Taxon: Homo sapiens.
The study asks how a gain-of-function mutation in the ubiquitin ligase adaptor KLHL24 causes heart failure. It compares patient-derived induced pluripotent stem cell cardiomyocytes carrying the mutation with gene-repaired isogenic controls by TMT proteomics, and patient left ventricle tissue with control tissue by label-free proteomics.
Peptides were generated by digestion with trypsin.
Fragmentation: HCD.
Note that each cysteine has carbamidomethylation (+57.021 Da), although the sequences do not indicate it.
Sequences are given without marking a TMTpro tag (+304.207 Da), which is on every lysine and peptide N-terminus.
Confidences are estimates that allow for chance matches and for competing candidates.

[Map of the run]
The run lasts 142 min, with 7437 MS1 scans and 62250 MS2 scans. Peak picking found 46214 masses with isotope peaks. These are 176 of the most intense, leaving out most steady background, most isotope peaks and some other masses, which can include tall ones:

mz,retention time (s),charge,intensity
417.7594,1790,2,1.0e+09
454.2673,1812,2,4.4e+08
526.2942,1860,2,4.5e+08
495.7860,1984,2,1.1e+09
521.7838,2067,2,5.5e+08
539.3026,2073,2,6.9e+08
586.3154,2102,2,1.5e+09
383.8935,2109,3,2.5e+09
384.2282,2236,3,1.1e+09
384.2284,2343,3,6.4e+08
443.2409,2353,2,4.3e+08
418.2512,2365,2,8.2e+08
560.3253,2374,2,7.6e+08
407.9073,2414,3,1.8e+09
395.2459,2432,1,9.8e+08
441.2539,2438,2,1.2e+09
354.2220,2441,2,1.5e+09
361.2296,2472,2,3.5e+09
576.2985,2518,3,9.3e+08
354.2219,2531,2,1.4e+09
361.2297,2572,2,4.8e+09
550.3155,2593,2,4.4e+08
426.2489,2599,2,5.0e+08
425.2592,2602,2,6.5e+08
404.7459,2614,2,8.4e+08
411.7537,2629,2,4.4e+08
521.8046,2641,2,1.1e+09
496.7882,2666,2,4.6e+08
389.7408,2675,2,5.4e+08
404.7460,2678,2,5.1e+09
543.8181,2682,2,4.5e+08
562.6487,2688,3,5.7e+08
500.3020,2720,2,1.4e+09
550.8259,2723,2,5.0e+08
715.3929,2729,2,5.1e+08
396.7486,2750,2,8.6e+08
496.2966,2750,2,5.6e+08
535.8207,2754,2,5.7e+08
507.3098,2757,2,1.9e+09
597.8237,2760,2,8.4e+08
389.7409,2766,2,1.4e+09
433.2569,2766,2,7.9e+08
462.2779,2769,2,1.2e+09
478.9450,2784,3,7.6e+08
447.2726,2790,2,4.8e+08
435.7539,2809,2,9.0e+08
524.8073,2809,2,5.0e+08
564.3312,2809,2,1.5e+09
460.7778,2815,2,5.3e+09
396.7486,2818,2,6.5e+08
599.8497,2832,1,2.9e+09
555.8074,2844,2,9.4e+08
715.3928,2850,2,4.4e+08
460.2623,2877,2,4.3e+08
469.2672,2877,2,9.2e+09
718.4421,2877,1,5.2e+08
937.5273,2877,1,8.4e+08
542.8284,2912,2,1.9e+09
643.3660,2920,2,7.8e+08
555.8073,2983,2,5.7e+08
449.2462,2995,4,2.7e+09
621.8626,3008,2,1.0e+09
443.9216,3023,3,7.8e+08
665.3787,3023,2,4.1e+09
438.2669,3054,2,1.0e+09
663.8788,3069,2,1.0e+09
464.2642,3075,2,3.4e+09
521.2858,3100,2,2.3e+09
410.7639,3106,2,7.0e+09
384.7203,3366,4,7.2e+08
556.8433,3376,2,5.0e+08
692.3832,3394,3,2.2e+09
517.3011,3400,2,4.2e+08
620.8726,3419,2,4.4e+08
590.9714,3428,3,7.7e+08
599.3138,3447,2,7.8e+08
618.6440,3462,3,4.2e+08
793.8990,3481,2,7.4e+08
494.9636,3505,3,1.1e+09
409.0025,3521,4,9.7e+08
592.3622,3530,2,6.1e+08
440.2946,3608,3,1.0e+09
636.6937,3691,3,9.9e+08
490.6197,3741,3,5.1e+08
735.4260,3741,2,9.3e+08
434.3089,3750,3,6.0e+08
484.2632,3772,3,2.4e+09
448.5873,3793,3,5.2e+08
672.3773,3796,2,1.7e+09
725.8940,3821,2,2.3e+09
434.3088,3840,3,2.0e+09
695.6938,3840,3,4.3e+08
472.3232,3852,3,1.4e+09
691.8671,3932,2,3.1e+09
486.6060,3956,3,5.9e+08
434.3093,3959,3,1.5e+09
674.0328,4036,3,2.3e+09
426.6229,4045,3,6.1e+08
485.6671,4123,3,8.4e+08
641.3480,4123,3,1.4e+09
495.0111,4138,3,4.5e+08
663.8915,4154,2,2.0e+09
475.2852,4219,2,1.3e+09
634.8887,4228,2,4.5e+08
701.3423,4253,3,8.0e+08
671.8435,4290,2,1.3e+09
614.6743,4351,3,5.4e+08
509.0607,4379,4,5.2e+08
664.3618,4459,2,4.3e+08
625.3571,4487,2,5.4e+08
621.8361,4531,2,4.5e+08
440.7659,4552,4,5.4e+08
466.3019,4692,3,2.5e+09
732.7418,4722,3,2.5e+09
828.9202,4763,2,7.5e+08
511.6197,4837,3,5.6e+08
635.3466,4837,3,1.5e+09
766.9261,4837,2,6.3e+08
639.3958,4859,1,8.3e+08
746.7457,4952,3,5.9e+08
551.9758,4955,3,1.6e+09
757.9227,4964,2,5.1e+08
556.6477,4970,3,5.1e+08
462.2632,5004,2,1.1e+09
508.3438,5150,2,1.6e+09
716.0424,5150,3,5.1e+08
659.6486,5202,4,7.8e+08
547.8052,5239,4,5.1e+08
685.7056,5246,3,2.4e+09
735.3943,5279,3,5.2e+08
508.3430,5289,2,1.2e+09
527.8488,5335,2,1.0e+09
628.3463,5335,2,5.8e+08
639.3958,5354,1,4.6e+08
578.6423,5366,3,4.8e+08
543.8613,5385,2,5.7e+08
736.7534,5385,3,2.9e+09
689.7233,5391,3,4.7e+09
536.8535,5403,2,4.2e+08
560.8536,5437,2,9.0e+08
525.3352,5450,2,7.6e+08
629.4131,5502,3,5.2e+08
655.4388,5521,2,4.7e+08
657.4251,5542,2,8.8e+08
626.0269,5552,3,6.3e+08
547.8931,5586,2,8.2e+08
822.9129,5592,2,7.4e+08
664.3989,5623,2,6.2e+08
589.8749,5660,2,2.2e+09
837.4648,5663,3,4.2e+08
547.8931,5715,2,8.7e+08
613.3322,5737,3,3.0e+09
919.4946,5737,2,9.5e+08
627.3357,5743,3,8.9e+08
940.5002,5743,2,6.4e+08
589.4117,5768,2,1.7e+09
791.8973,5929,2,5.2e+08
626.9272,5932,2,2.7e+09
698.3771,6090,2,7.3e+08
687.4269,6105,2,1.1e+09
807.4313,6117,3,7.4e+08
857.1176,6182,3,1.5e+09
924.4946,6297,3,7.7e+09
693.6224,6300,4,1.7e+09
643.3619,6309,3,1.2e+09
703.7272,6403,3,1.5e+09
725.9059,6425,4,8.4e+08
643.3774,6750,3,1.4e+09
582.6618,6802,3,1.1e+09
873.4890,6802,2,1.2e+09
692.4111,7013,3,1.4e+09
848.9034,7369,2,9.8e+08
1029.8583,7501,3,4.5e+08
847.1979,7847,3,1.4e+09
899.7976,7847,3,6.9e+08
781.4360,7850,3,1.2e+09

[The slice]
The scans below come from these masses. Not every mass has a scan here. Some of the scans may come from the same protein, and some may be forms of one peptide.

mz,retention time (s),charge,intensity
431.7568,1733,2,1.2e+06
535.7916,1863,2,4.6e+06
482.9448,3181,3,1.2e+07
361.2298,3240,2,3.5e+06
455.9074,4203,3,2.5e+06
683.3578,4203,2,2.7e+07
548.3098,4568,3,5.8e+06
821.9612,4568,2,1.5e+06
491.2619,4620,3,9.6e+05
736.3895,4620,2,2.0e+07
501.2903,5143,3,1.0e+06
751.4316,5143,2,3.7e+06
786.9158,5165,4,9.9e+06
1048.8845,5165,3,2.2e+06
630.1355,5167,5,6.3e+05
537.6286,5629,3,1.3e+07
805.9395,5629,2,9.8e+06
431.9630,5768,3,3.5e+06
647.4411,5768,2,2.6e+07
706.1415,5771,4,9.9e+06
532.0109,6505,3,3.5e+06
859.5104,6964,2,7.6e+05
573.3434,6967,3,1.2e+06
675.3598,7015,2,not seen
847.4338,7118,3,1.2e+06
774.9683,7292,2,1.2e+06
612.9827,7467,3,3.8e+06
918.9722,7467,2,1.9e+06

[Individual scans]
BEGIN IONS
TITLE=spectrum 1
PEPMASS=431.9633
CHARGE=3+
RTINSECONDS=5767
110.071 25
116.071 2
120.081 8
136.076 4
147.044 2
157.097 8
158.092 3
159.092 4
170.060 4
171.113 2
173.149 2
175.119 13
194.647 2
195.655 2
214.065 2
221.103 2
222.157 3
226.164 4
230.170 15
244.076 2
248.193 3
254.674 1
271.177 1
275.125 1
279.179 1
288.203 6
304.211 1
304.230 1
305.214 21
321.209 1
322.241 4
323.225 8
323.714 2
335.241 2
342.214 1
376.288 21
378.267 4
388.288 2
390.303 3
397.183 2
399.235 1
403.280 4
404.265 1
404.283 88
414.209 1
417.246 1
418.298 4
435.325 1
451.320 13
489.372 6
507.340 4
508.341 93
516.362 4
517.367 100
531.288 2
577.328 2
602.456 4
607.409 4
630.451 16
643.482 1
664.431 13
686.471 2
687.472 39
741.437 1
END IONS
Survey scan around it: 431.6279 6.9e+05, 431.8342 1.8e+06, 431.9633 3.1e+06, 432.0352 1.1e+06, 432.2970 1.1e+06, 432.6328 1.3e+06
Marked peaks:
y1	451.32
y1^2	226.16
y2	508.34
y2^2	254.67
y3	607.41
y3^2	304.21
y4	664.43
b1	404.28
b2	517.37
b3	630.45
b4	687.47
a1	376.29
a2	489.37
a3	602.46
internal GV	157.10
internal IG	171.11
intact tag	305.21
Suggested sequence: VLIGVGK (98%)

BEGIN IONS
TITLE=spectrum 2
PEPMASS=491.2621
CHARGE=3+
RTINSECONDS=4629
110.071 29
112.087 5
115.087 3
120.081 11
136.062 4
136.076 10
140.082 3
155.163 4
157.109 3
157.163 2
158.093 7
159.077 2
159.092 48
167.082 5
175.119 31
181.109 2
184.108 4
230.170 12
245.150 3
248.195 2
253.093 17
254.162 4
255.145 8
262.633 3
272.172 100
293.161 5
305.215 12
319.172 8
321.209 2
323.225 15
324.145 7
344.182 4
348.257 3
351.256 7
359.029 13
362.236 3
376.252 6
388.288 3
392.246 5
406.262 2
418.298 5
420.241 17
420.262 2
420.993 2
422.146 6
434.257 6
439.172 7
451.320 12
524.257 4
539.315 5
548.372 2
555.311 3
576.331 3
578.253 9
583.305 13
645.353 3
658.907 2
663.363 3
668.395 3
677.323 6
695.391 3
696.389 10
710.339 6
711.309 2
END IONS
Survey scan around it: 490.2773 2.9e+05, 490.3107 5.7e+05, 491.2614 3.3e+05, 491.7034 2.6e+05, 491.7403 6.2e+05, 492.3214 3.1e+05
Marked peaks:
y1	175.12
y3	319.17
y6	578.25
y7	677.32
b1	420.24
b2	583.31
b3	696.39
y1-H2O	157.11
y1-NH3	158.09
a1	392.25
a2	555.31
a3	668.40
imm. R-NH3	112.09
imm. Y	136.08
intact tag	305.22
Suggested sequence: DYIVVGSDSGR (99%)

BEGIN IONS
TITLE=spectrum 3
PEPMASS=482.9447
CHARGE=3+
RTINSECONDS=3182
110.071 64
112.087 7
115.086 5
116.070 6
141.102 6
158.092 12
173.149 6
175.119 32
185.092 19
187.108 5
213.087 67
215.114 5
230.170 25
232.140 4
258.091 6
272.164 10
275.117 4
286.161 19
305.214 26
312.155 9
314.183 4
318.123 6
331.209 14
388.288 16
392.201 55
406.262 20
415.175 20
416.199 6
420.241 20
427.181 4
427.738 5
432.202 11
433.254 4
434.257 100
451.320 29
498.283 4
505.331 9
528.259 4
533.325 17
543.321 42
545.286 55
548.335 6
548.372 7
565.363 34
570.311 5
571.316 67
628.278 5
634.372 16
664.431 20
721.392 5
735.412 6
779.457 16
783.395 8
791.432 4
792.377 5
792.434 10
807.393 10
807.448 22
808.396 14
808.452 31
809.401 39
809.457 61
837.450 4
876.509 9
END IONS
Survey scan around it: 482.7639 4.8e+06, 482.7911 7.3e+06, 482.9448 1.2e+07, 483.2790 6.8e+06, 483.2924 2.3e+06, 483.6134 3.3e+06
Marked peaks:
y1	451.32
y2	565.36
y3	664.43
y4	779.46
y5	876.51
b1	434.26
b2	571.32
b2^2	286.16
b4	783.40
b4^2	392.20
y2-NH3	548.34
y6-H2O^2	498.28
a1	406.26
a2	543.32
internal PD-CO	185.09
internal PD	213.09
internal PDV	312.16
imm. H	110.07
intact tag	305.21
Suggested sequence: EHPDVNK (99%)

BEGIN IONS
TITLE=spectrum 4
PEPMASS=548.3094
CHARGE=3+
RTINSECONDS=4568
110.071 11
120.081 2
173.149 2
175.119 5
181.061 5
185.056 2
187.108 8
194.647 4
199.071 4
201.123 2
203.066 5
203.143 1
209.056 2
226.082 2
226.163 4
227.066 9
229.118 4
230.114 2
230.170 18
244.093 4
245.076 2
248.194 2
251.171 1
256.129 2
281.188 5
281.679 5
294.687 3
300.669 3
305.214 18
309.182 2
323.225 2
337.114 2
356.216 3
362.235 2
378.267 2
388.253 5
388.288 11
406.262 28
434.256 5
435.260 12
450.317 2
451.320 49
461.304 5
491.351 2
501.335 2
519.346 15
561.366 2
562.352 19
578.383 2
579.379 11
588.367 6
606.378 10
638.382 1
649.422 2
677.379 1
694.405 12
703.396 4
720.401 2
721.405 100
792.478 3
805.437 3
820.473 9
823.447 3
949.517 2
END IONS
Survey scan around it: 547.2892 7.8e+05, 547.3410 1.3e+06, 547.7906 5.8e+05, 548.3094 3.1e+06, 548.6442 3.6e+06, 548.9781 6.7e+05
Marked peaks:
y1	451.32
y1^2	226.16
y2	579.38
y3	694.41
y4	823.45
b1	406.26
b2	519.35
b3	606.38
b4	721.41
b5	820.47
b6	949.52
y2-H2O	561.37
y2-NH3	562.35
y2-NH3^2	281.68
y3-NH3	677.38
y4-H2O	805.44
b2-H2O	501.34
b3-H2O	588.37
b4-H2O	703.40
a1	378.27
a2	491.35
a3	578.38
a5	792.48
internal SD-H2O	185.06
internal LS	201.12
internal SD	203.07
internal ED-H2O	227.07
internal VE	229.12
internal DQ	244.09
internal ED	245.08
intact tag	305.21
Suggested sequence: TLSDVEDQK (99%)

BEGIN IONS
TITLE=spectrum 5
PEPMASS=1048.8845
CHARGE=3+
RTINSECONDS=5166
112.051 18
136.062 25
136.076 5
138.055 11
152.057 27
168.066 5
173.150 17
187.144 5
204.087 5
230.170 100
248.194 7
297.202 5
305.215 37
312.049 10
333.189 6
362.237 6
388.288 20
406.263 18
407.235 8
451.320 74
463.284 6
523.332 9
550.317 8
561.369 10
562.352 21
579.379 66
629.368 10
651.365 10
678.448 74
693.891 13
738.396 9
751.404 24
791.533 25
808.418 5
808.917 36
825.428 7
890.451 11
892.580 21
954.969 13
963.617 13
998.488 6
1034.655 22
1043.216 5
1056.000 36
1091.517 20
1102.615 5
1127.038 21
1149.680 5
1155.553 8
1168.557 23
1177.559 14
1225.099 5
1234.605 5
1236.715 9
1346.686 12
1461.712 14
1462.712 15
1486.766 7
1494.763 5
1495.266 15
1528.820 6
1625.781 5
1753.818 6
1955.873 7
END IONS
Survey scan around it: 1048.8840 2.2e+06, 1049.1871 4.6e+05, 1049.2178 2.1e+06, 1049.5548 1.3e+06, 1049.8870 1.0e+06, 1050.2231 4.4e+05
Marked peaks:
y1	451.32
y2	579.38
y3	678.45
y4	791.53
y5	892.58
y6	963.62
y7	1034.66
y8	1149.68
y9	1236.72
y11	1528.82
b1	406.26
b2	463.28
b3	550.32
b4	651.37
b5	738.40
b6	825.43
b7^2	629.37
b8^2	693.89
b9^2	751.40
b10^2	808.92
b11^2	890.45
b12^2	954.97
b13^2	998.49
b14^2	1056.00
b15^2	1091.52
b16^2	1127.04
b17^2	1177.56
y2-H2O	561.37
y2-NH3	562.35
b17-H2O^2	1168.56
b18-H2O^2	1225.10
precursor-NH3^3	1043.22
imm. Y	136.08
intact tag	305.22
Suggested sequence: TGSTSSKEDDYESDAATIVQK (99%)

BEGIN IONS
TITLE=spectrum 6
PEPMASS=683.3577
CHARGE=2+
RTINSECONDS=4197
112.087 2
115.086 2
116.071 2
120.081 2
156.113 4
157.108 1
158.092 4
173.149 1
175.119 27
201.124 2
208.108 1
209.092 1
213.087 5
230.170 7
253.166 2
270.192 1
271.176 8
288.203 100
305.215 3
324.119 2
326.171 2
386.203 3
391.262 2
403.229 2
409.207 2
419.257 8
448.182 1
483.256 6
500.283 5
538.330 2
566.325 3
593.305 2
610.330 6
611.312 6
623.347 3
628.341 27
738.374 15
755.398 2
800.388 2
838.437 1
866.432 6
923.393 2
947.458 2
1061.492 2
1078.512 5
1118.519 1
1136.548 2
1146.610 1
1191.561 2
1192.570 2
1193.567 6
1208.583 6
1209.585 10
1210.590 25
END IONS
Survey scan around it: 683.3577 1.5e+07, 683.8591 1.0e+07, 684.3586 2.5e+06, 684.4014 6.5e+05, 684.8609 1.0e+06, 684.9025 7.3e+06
Marked peaks:
y1	175.12
y2	288.20
y3	403.23
y4	500.28
y5	628.34
y7	800.39
y8	947.46
b1	419.26
b2	566.33
b3	623.35
b4	738.37
b5	866.43
b7	1078.51
y1-H2O	157.11
y1-NH3	158.09
y2-H2O	270.19
y2-NH3	271.18
y3-NH3	386.20
y4-NH3	483.26
y5-H2O	610.33
y5-NH3	611.31
b7-NH3	1061.49
a1	391.26
a2	538.33
a5	838.44
internal PD	213.09
internal PDI	326.17
internal FGDQ	448.18
imm. R-NH3	112.09
imm. F	120.08
intact tag	305.22
Suggested sequence: NFGDQPDIR (99%)

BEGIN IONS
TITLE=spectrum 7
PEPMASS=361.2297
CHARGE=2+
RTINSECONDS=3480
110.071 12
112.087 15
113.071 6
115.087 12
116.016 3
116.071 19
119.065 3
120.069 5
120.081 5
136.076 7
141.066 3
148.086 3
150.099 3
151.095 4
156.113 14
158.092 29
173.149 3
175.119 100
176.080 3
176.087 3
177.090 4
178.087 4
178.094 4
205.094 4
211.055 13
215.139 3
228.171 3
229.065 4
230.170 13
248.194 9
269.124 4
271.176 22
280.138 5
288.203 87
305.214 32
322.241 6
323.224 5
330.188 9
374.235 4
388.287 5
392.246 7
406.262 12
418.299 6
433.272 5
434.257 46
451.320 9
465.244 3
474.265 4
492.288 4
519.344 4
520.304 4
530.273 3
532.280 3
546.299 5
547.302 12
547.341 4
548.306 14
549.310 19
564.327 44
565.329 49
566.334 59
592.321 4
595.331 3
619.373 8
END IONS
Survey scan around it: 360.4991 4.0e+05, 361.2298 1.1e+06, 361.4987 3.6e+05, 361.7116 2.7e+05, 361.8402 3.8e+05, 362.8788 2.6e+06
Marked peaks: nothing assigned
Suggested sequence: no reliable match

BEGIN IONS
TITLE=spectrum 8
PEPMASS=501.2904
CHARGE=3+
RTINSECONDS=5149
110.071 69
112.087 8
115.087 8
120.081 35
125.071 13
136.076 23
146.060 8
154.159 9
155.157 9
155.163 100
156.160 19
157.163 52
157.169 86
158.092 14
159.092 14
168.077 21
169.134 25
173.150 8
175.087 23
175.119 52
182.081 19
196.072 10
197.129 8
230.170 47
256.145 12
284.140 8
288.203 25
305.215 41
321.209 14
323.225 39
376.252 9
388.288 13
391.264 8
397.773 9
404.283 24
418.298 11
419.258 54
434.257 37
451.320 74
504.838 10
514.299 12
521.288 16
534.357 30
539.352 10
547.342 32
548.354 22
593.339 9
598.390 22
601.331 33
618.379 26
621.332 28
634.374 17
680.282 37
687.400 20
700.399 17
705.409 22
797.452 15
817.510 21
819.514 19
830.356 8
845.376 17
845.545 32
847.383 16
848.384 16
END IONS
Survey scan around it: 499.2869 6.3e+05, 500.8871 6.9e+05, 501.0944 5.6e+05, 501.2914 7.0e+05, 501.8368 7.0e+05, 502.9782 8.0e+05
Marked peaks:
y1	175.12
y2	288.20
y4	514.30
y5	601.33
y6	700.40
y7	797.45
b1	434.26
b2	547.34
b3	618.38
b4	705.41
y1-NH3	158.09
b4-H2O	687.40
imm. R-NH3	112.09
intact tag	305.22
Suggested sequence: ELASPVSPELR (99%)

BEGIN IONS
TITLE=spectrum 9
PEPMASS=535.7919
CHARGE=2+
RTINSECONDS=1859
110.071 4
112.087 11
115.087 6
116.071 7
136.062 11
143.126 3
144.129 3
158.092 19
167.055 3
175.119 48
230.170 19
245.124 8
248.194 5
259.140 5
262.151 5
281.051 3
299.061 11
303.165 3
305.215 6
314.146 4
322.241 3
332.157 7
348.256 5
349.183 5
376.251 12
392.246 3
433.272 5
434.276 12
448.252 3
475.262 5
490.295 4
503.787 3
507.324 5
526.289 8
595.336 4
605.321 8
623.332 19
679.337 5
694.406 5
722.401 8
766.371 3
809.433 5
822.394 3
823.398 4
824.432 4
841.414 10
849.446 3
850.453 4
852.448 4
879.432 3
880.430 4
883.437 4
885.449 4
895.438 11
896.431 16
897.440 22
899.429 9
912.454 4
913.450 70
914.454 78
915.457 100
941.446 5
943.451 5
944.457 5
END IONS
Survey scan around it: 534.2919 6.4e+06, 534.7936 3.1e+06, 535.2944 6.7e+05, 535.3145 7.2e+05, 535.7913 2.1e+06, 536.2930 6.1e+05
Marked peaks:
y1	175.12
y2	262.15
y3	349.18
y4	448.25
y7	679.34
b1	392.25
b4	623.33
b5	722.40
b6	809.43
y1-NH3	158.09
y2-NH3	245.12
y3-NH3	332.16
y5-H2O^2	259.14
b4-H2O	605.32
a4	595.34
a5	694.41
imm. R-NH3	112.09
intact tag	305.22
Suggested sequence: SGSSVSSR (99%)

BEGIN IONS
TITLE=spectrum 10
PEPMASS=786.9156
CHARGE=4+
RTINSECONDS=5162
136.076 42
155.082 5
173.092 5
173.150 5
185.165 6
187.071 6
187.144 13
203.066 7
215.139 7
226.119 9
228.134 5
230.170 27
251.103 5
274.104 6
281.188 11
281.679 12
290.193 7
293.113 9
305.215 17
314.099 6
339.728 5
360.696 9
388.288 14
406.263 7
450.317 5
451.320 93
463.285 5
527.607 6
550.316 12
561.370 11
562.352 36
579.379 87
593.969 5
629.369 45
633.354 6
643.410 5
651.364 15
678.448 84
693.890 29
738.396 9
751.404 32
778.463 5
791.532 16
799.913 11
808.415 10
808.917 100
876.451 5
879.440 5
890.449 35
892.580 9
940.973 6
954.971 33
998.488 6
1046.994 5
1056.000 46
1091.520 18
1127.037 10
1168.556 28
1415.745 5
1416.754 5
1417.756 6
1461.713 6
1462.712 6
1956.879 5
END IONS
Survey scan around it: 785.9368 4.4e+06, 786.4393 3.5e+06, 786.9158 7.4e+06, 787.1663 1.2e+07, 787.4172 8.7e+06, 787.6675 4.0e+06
Same neutral mass as scan 5, in a different charge state and at about the same time. Recurring here: scan 5's b14^2, b15^2, b16^2, y1, y2, y3, y4 and y5.
Marked peaks:
y1	451.32
y2	579.38
y2^2	290.19
y3	678.45
y3^2	339.73
y4	791.53
y5	892.58
b1	406.26
b2	463.29
b3	550.32
b4	651.36
b5	738.40
b7^2	629.37
b8^2	693.89
b9^2	751.40
b10^2	808.92
b11^2	890.45
b12^2	954.97
b13^2	998.49
b14^2	1056.00
b15^2	1091.52
b16^2	1127.04
y2-H2O	561.37
y2-NH3	562.35
y2-NH3^2	281.68
b4-H2O	633.35
b10-H2O^2	799.91
b14-H2O^2	1046.99
b17-H2O^2	1168.56
internal AT-H2O	155.08
internal AT	173.09
internal DA	187.07
internal TI-CO	187.14
internal SD	203.07
internal TI	215.14
internal VQ	228.13
internal SDA	274.10
internal YE	293.11
imm. Y	136.08
intact tag	305.22
Suggested sequence: TGSTSSKEDDYESDAATIVQK (99%)

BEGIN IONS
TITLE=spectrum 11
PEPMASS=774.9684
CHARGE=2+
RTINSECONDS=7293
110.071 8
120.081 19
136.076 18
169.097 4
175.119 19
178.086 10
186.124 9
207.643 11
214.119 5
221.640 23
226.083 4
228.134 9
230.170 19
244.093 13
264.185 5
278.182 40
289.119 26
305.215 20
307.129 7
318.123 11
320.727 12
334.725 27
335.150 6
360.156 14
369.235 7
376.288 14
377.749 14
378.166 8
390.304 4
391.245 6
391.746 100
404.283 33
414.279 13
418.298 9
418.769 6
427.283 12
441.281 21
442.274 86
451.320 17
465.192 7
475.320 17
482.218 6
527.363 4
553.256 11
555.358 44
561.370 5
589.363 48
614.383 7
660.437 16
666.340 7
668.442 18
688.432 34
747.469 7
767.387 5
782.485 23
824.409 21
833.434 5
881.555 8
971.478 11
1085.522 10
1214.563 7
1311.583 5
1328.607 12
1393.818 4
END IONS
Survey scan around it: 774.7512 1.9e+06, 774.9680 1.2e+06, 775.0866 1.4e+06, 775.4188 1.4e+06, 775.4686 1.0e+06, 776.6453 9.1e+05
Marked peaks:
y1	451.32
b1	418.30
a1	390.30
imm. F	120.08
intact tag	305.22
Suggested sequence: LSFFGLEK (50%)

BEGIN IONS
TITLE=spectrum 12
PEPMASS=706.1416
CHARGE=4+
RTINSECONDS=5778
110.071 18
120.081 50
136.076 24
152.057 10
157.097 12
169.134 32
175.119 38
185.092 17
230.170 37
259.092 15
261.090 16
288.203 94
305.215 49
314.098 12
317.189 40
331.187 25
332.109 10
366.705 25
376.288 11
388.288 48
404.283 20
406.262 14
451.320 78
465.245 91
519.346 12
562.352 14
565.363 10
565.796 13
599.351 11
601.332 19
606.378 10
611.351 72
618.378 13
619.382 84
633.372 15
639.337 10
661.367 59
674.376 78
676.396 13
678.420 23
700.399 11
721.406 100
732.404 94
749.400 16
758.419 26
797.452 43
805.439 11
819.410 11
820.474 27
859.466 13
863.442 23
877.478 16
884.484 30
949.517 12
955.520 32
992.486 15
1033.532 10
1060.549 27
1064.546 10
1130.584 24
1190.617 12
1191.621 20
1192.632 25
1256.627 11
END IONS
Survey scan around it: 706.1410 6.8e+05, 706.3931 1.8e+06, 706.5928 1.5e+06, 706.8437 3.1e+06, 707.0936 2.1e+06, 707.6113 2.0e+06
Against scan 4, the neutral mass is about 1178.63 Da heavier. The peaks in common include scan 4's b1, b2, b3, b4, b5 and b6.
Marked peaks:
y1	175.12
y2	288.20
y5	601.33
y6	700.40
y7	797.45
y8	884.48
y9	955.52
b1	406.26
b2	519.35
b3	606.38
b4	721.41
b5	820.47
b6	949.52
b7	1064.55
b10^2	877.48
internal DQK	676.40
internal EDQK	805.44
intact tag	305.22
Suggested sequence: TLSDVEDQKELASPVSPELR (99%)
Another precursor seems to contribute: CPVAMEEADDTVAPSSTFCK (4+), giving y1 451.32, y2 611.35, b3 661.37, b4 732.40, y3 758.42, y4 859.47, b5 863.44, b6 992.49, y6 1033.53, y7 1130.58

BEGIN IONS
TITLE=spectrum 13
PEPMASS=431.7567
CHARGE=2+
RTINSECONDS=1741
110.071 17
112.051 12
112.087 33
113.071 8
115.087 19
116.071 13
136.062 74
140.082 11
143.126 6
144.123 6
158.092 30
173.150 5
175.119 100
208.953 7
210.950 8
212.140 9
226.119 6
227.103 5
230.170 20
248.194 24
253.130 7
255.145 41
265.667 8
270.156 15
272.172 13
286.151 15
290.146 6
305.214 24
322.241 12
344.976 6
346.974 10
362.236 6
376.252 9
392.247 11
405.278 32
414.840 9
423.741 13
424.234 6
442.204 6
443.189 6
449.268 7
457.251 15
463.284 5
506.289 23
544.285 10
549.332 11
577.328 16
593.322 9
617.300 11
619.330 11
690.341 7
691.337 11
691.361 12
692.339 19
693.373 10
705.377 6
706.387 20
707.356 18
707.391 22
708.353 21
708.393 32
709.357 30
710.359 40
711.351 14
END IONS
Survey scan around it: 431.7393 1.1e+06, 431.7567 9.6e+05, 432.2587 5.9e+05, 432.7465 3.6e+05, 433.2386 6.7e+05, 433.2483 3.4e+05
Marked peaks: nothing assigned
Suggested sequence: not identified

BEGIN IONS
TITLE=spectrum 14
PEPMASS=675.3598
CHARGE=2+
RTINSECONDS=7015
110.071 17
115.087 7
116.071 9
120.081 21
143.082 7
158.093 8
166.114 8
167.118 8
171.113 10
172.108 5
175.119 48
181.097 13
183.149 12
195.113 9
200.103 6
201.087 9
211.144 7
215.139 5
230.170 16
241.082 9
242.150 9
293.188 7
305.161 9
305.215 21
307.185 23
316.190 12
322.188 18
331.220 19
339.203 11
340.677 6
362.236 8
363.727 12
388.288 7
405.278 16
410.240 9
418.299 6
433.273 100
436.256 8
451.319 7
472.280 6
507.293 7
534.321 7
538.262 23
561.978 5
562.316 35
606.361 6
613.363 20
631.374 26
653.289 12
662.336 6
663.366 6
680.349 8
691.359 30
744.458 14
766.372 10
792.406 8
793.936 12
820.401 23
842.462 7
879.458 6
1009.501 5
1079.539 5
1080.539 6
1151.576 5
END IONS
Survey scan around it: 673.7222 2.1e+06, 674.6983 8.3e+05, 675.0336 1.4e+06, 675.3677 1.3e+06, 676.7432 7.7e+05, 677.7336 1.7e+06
Marked peaks: nothing assigned
Suggested sequence: unidentified
Several fragments fit a peptide of similar m/z: QPTLQAAELIDSEFR (3+), giving y1 175.12, y2 322.19, y4 538.26, b3 631.37, y5 653.29, b4 744.46, y6 766.37, y7 879.46, y9 1079.54

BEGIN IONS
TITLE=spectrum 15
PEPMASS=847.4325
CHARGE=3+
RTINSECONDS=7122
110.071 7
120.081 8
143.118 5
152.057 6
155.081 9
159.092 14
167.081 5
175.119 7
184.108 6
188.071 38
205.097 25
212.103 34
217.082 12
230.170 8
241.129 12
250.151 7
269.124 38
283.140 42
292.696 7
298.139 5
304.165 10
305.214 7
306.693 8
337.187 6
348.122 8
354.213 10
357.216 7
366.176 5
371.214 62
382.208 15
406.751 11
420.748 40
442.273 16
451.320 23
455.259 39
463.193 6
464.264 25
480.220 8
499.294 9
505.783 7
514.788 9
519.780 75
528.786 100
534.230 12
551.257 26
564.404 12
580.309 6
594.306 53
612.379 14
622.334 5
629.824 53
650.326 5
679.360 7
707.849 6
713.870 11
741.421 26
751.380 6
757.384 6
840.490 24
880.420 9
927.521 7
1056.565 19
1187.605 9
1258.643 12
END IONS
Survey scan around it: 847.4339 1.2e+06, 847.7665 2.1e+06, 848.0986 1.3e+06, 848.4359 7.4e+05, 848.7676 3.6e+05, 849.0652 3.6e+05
Marked peaks:
y1	205.10
y2	304.17
b1	442.27
b2	499.29
b2^2	250.15
b3	612.38
b3^2	306.69
b4	741.42
b4^2	371.21
b5	840.49
b5^2	420.75
b6	927.52
b6^2	464.26
b7	1056.57
b7^2	528.79
b8	1187.61
b8^2	594.31
b9	1258.64
b9^2	629.82
b10^2	679.36
b6-H2O^2	455.26
b7-H2O^2	519.78
b11-H2O^2	713.87
internal PG	155.08
internal NP-CO	184.11
internal NP	212.10
internal SE	217.08
internal PGN	269.12
internal PNA	283.14
internal SEM	348.12
internal PGNP	366.18
internal LPGN	382.21
internal PGNPN	480.22
internal PGNPNA	551.26
imm. H	110.07
imm. W	159.09
intact tag	305.21
Suggested sequence: HGLEVSEMAVSELPGNPNAVW (99%)

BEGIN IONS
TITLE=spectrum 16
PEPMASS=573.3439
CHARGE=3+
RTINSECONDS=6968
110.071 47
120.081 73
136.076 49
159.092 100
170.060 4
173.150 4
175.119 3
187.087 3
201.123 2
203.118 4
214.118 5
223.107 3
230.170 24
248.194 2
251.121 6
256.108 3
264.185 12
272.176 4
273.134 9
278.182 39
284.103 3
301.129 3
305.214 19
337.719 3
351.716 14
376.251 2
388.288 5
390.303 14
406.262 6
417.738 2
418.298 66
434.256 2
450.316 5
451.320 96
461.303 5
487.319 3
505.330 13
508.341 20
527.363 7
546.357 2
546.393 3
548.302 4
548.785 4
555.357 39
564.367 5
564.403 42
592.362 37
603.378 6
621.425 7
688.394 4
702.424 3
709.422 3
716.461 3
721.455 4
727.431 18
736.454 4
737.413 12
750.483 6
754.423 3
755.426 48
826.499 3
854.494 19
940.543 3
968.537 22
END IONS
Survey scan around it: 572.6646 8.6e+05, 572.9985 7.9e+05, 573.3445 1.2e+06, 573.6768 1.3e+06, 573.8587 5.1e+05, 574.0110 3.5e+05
Marked peaks:
y1	451.32
y2	564.40
y3	750.48
b1	418.30
b2	505.33
b3	592.36
b4	755.43
b5	854.49
b6	968.54
y2-H2O	546.39
b2-H2O	487.32
b4-H2O	737.41
a1	390.30
a3	564.37
a4	727.43
a5	826.50
a6	940.54
internal VN	214.12
internal NW-CO	273.13
internal NW	301.13
imm. Y	136.08
imm. W	159.09
intact tag	305.21
Suggested sequence: ISSYVNWIK (99%)

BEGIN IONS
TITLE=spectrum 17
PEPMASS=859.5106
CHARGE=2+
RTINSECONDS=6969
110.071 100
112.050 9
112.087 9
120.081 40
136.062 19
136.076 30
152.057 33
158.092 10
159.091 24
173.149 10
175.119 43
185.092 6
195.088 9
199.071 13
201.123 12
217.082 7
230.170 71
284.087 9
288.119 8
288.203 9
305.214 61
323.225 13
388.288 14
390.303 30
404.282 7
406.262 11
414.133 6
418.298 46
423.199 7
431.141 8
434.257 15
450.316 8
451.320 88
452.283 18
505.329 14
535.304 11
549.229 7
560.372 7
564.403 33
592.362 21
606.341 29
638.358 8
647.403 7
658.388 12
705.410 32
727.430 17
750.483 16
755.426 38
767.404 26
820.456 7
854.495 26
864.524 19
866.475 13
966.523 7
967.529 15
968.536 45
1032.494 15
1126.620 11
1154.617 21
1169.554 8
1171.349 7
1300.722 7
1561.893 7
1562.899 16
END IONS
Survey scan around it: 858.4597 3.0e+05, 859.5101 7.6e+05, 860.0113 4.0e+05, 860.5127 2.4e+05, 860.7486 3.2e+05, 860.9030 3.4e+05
The same neutral mass as scan 16, in a different charge state and at about the same time. Recurring here: that scan's b2, b3, b4, b5, b6, y1, y2 and y3.
Marked peaks:
y1	451.32
y2	564.40
y3	750.48
y4	864.52
y8	1300.72
b1	418.30
b2	505.33
b3	592.36
b4	755.43
b5	854.50
b6	968.54
b7	1154.62
a1	390.30
a4	727.43
a7	1126.62
imm. Y	136.08
imm. W	159.09
intact tag	305.21
Suggested sequence: ISSYVNWIK (99%)

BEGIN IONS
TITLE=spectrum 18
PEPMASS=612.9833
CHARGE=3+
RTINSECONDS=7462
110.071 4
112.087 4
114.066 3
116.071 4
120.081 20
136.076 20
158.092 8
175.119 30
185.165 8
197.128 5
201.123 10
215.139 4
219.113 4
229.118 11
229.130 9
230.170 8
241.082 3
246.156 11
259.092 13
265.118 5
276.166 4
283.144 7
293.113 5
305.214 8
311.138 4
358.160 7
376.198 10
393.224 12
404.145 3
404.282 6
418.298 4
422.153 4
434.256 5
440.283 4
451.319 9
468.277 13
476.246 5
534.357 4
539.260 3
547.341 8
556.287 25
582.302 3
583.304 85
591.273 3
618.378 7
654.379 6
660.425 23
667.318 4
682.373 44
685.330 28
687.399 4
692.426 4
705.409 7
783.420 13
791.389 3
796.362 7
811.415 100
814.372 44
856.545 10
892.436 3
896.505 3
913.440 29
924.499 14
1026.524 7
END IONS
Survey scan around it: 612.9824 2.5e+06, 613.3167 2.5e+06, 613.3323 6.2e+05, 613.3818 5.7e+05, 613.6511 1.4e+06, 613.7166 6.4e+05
Marked peaks:
y1	175.12
y2	246.16
y3	393.22
y4	556.29
y5	685.33
y6	814.37
y7	913.44
y8	1026.52
b1	468.28
b2	583.30
b3	682.37
b4	811.42
b5	924.50
y1-NH3	158.09
y2-NH3	229.13
y3-NH3	376.20
y4-NH3	539.26
y5-H2O	667.32
y6-H2O	796.36
a1	440.28
a3	654.38
a4	783.42
a5	896.51
internal VE-CO	201.12
internal FA	219.11
internal VE	229.12
internal EE-H2O	241.08
internal EE	259.09
internal EY-CO	265.12
internal YF-CO	283.14
internal EY	293.11
internal YF	311.14
internal VEE	358.16
internal EEY-H2O	404.15
internal EEY	422.15
imm. R-NH3	112.09
imm. F	120.08
imm. Y	136.08
intact tag	305.21
Suggested sequence: YDVEIVEEYFAR (99%)
Another precursor seems to contribute: VVDSLQTSLDAETR (3+), giving y2 276.17, y4 476.25, y5 591.27, b3 618.38, b4 705.41, y7 791.39, y8 892.44

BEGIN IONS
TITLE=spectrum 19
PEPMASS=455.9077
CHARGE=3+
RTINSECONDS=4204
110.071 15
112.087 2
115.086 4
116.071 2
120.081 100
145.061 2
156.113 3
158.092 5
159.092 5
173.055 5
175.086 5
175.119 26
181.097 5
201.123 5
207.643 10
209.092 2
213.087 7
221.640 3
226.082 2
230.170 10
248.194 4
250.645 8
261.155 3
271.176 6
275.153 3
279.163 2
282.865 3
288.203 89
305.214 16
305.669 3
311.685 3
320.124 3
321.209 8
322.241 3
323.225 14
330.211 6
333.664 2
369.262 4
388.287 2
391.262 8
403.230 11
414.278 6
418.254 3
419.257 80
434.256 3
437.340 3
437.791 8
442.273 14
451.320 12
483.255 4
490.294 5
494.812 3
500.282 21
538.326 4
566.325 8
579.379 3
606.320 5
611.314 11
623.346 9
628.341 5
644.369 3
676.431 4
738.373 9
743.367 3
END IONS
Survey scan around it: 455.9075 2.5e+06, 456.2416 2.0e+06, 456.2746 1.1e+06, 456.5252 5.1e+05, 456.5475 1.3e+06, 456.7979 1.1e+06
Same neutral mass as scan 6, in a different charge state and at about the same time. Shared peaks include scan 6's b2, b3, b4, y1, y2, y3, y4 and y5.
Marked peaks:
y1	175.12
y2	288.20
y3	403.23
y4	500.28
y4^2	250.65
y5	628.34
y6	743.37
b1	419.26
b2	566.33
b3	623.35
b4	738.37
y1-NH3	158.09
y2-NH3	271.18
y4-NH3	483.26
y5-NH3	611.31
y5-H2O^2	305.67
b3-NH3	606.32
a1	391.26
a2	538.33
internal GD-CO	145.06
internal GD	173.06
internal PD	213.09
internal FGD	320.12
imm. R-NH3	112.09
imm. F	120.08
intact tag	305.21
Suggested sequence: NFGDQPDIR (99%)

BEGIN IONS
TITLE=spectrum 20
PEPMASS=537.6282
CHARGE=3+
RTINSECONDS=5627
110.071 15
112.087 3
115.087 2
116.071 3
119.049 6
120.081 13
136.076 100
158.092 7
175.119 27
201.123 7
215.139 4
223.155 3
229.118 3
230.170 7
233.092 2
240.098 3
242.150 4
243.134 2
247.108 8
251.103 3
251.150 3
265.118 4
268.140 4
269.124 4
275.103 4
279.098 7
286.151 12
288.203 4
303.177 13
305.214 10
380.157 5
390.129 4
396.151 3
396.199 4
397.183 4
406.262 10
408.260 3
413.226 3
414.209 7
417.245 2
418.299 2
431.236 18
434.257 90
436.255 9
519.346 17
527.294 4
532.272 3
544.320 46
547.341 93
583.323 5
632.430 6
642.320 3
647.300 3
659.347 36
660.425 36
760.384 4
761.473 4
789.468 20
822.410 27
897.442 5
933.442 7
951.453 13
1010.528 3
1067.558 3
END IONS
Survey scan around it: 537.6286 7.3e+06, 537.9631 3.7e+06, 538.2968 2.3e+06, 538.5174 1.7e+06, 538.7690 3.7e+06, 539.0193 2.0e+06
Marked peaks:
y1	175.12
y2	303.18
y3	431.24
y4	544.32
y5	659.35
y6	822.41
y7	951.45
b1	434.26
b2	547.34
b3	660.43
b4	789.47
b6	1067.56
y1-NH3	158.09
y2-NH3	286.15
y3-H2O	413.23
y3-NH3	414.21
y4-NH3	527.29
y5-NH3	642.32
y7-H2O	933.44
a1	406.26
a2	519.35
a3	632.43
a4	761.47
internal DL-CO	201.12
internal LE-CO	215.14
internal DL	229.12
internal LQ	242.15
internal LE	243.13
internal YD-CO	251.10
internal YD	279.10
imm. R-NH3	112.09
imm. Y	136.08
intact tag	305.21
Suggested sequence: ELLEYDLQQR (99%)
Another precursor seems to contribute: MFYEEHLHLDDEIR (4+), giving y2 288.20, y3 417.25, y4 532.27, b2 583.32, y5 647.30, y6 760.38, y7 897.44, y8 1010.53

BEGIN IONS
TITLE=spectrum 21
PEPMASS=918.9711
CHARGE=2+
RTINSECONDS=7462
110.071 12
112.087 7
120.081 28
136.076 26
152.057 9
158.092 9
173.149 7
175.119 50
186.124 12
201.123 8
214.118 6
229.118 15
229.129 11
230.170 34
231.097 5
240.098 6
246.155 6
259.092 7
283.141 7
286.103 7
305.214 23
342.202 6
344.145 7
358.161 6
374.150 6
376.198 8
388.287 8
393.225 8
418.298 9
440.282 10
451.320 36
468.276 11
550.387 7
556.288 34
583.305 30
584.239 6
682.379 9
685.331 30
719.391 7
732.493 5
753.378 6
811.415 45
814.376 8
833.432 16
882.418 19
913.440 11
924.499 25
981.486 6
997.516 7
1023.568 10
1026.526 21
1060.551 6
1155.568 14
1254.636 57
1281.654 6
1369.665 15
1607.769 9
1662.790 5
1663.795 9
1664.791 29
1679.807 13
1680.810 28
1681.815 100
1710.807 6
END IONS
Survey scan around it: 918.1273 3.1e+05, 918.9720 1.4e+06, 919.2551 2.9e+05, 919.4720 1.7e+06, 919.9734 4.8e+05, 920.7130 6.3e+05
The same neutral mass as scan 18, at another charge and at about the same time. The peaks in common include scan 18's y1, y2, y3, y4, y5, y6, y7 and y8.
Marked peaks:
y1	175.12
y2	246.16
y3	393.23
y4	556.29
y5	685.33
y6	814.38
y7	913.44
y8	1026.53
y9	1155.57
y10	1254.64
y11	1369.67
b1	468.28
b2	583.31
b3	682.38
b4	811.42
b5	924.50
b6	1023.57
b8	1281.65
y1-NH3	158.09
y2-NH3	229.13
y3-NH3	376.20
a1	440.28
internal VE-CO	201.12
internal VE	229.12
internal EE-CO	231.10
internal EE	259.09
internal VEI	342.20
internal DVE	344.15
internal VEE	358.16
imm. R-NH3	112.09
imm. F	120.08
imm. Y	136.08
intact tag	305.21
Suggested sequence: YDVEIVEEYFAR (99%)

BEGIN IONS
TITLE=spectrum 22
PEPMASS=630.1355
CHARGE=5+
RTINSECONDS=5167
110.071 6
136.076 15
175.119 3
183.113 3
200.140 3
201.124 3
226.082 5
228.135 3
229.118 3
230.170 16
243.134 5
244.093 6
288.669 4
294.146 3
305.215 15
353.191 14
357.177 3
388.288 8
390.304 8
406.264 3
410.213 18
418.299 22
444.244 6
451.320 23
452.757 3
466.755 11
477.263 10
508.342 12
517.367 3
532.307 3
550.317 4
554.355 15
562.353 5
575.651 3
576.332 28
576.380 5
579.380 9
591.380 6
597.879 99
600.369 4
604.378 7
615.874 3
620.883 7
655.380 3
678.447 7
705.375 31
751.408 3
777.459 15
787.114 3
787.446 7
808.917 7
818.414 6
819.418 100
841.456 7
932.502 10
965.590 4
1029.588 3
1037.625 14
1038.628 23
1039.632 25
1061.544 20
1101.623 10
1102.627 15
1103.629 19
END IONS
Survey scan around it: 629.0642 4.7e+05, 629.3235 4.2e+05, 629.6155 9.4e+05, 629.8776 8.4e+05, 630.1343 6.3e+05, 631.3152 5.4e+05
Marked peaks:
y1	451.32
y2	579.38
y3	678.45
b1	406.26
b3	550.32
b9^2	751.41
b10^2	808.92
y2-NH3	562.35
b3-H2O	532.31
imm. Y	136.08
intact tag	305.22
Suggested sequence: TGSTSSKEDDYESDAATIVQK with an M+2 precursor (90%)

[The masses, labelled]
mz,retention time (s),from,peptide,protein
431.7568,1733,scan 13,no label,-
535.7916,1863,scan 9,SGSSVSSR,PPHLN1
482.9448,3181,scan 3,EHPDVNK,UBR4
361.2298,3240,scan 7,no label,-
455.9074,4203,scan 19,NFGDQPDIR,SF3B3
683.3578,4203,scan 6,NFGDQPDIR,SF3B3
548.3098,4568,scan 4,TLSDVEDQK,UBR4
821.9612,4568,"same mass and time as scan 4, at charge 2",TLSDVEDQK,UBR4
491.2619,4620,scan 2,DYIVVGSDSGR,SF3B3
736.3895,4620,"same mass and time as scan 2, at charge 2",DYIVVGSDSGR,SF3B3
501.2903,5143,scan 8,ELASPVSPELR,UBR4
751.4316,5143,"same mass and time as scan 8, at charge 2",ELASPVSPELR,UBR4
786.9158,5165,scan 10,TGSTSSKEDDYESDAATIVQK,UBR4
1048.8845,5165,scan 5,TGSTSSKEDDYESDAATIVQK,UBR4
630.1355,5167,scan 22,TGSTSSKEDDYESDAATIVQK with an M+2 precursor,UBR4
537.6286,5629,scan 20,ELLEYDLQQR,UBR4
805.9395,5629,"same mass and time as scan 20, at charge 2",ELLEYDLQQR,UBR4
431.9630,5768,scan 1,VLIGVGK,SF3B3
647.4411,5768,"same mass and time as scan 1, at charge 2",VLIGVGK,SF3B3
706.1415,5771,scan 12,TLSDVEDQKELASPVSPELR,UBR4
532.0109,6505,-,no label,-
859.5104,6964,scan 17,ISSYVNWIK,UBR4
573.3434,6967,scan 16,ISSYVNWIK,UBR4
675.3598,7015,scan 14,no label,-
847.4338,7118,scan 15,HGLEVSEMAVSELPGNPNAVW,SF3B3
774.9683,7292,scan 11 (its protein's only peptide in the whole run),LSFFGLEK (uncertain),"SLC39A10, if the peptide is right (rests on one peptide)"
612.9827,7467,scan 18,YDVEIVEEYFAR,UBR4
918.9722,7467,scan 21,YDVEIVEEYFAR,UBR4

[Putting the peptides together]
- Scans 1, 2, 6, 15 and 19: 4 peptides of Splicing factor 3B subunit 3 (SF3B3, Q15393). These scans cover residues 76-86, 260-268, 440-460 and 959-965 of its 1217 residues.
- Scans 3, 4, 5, 8, 10, 12, 16, 17, 18, 20, 21 and 22: 8 peptides of E3 ubiquitin-protein ligase UBR4 (UBR4, Q5T4S7). These scans cover residues 166-185, 360-380, 1047-1055, 1085-1096, 3827-3836 and 4773-4779 of its 5183 residues.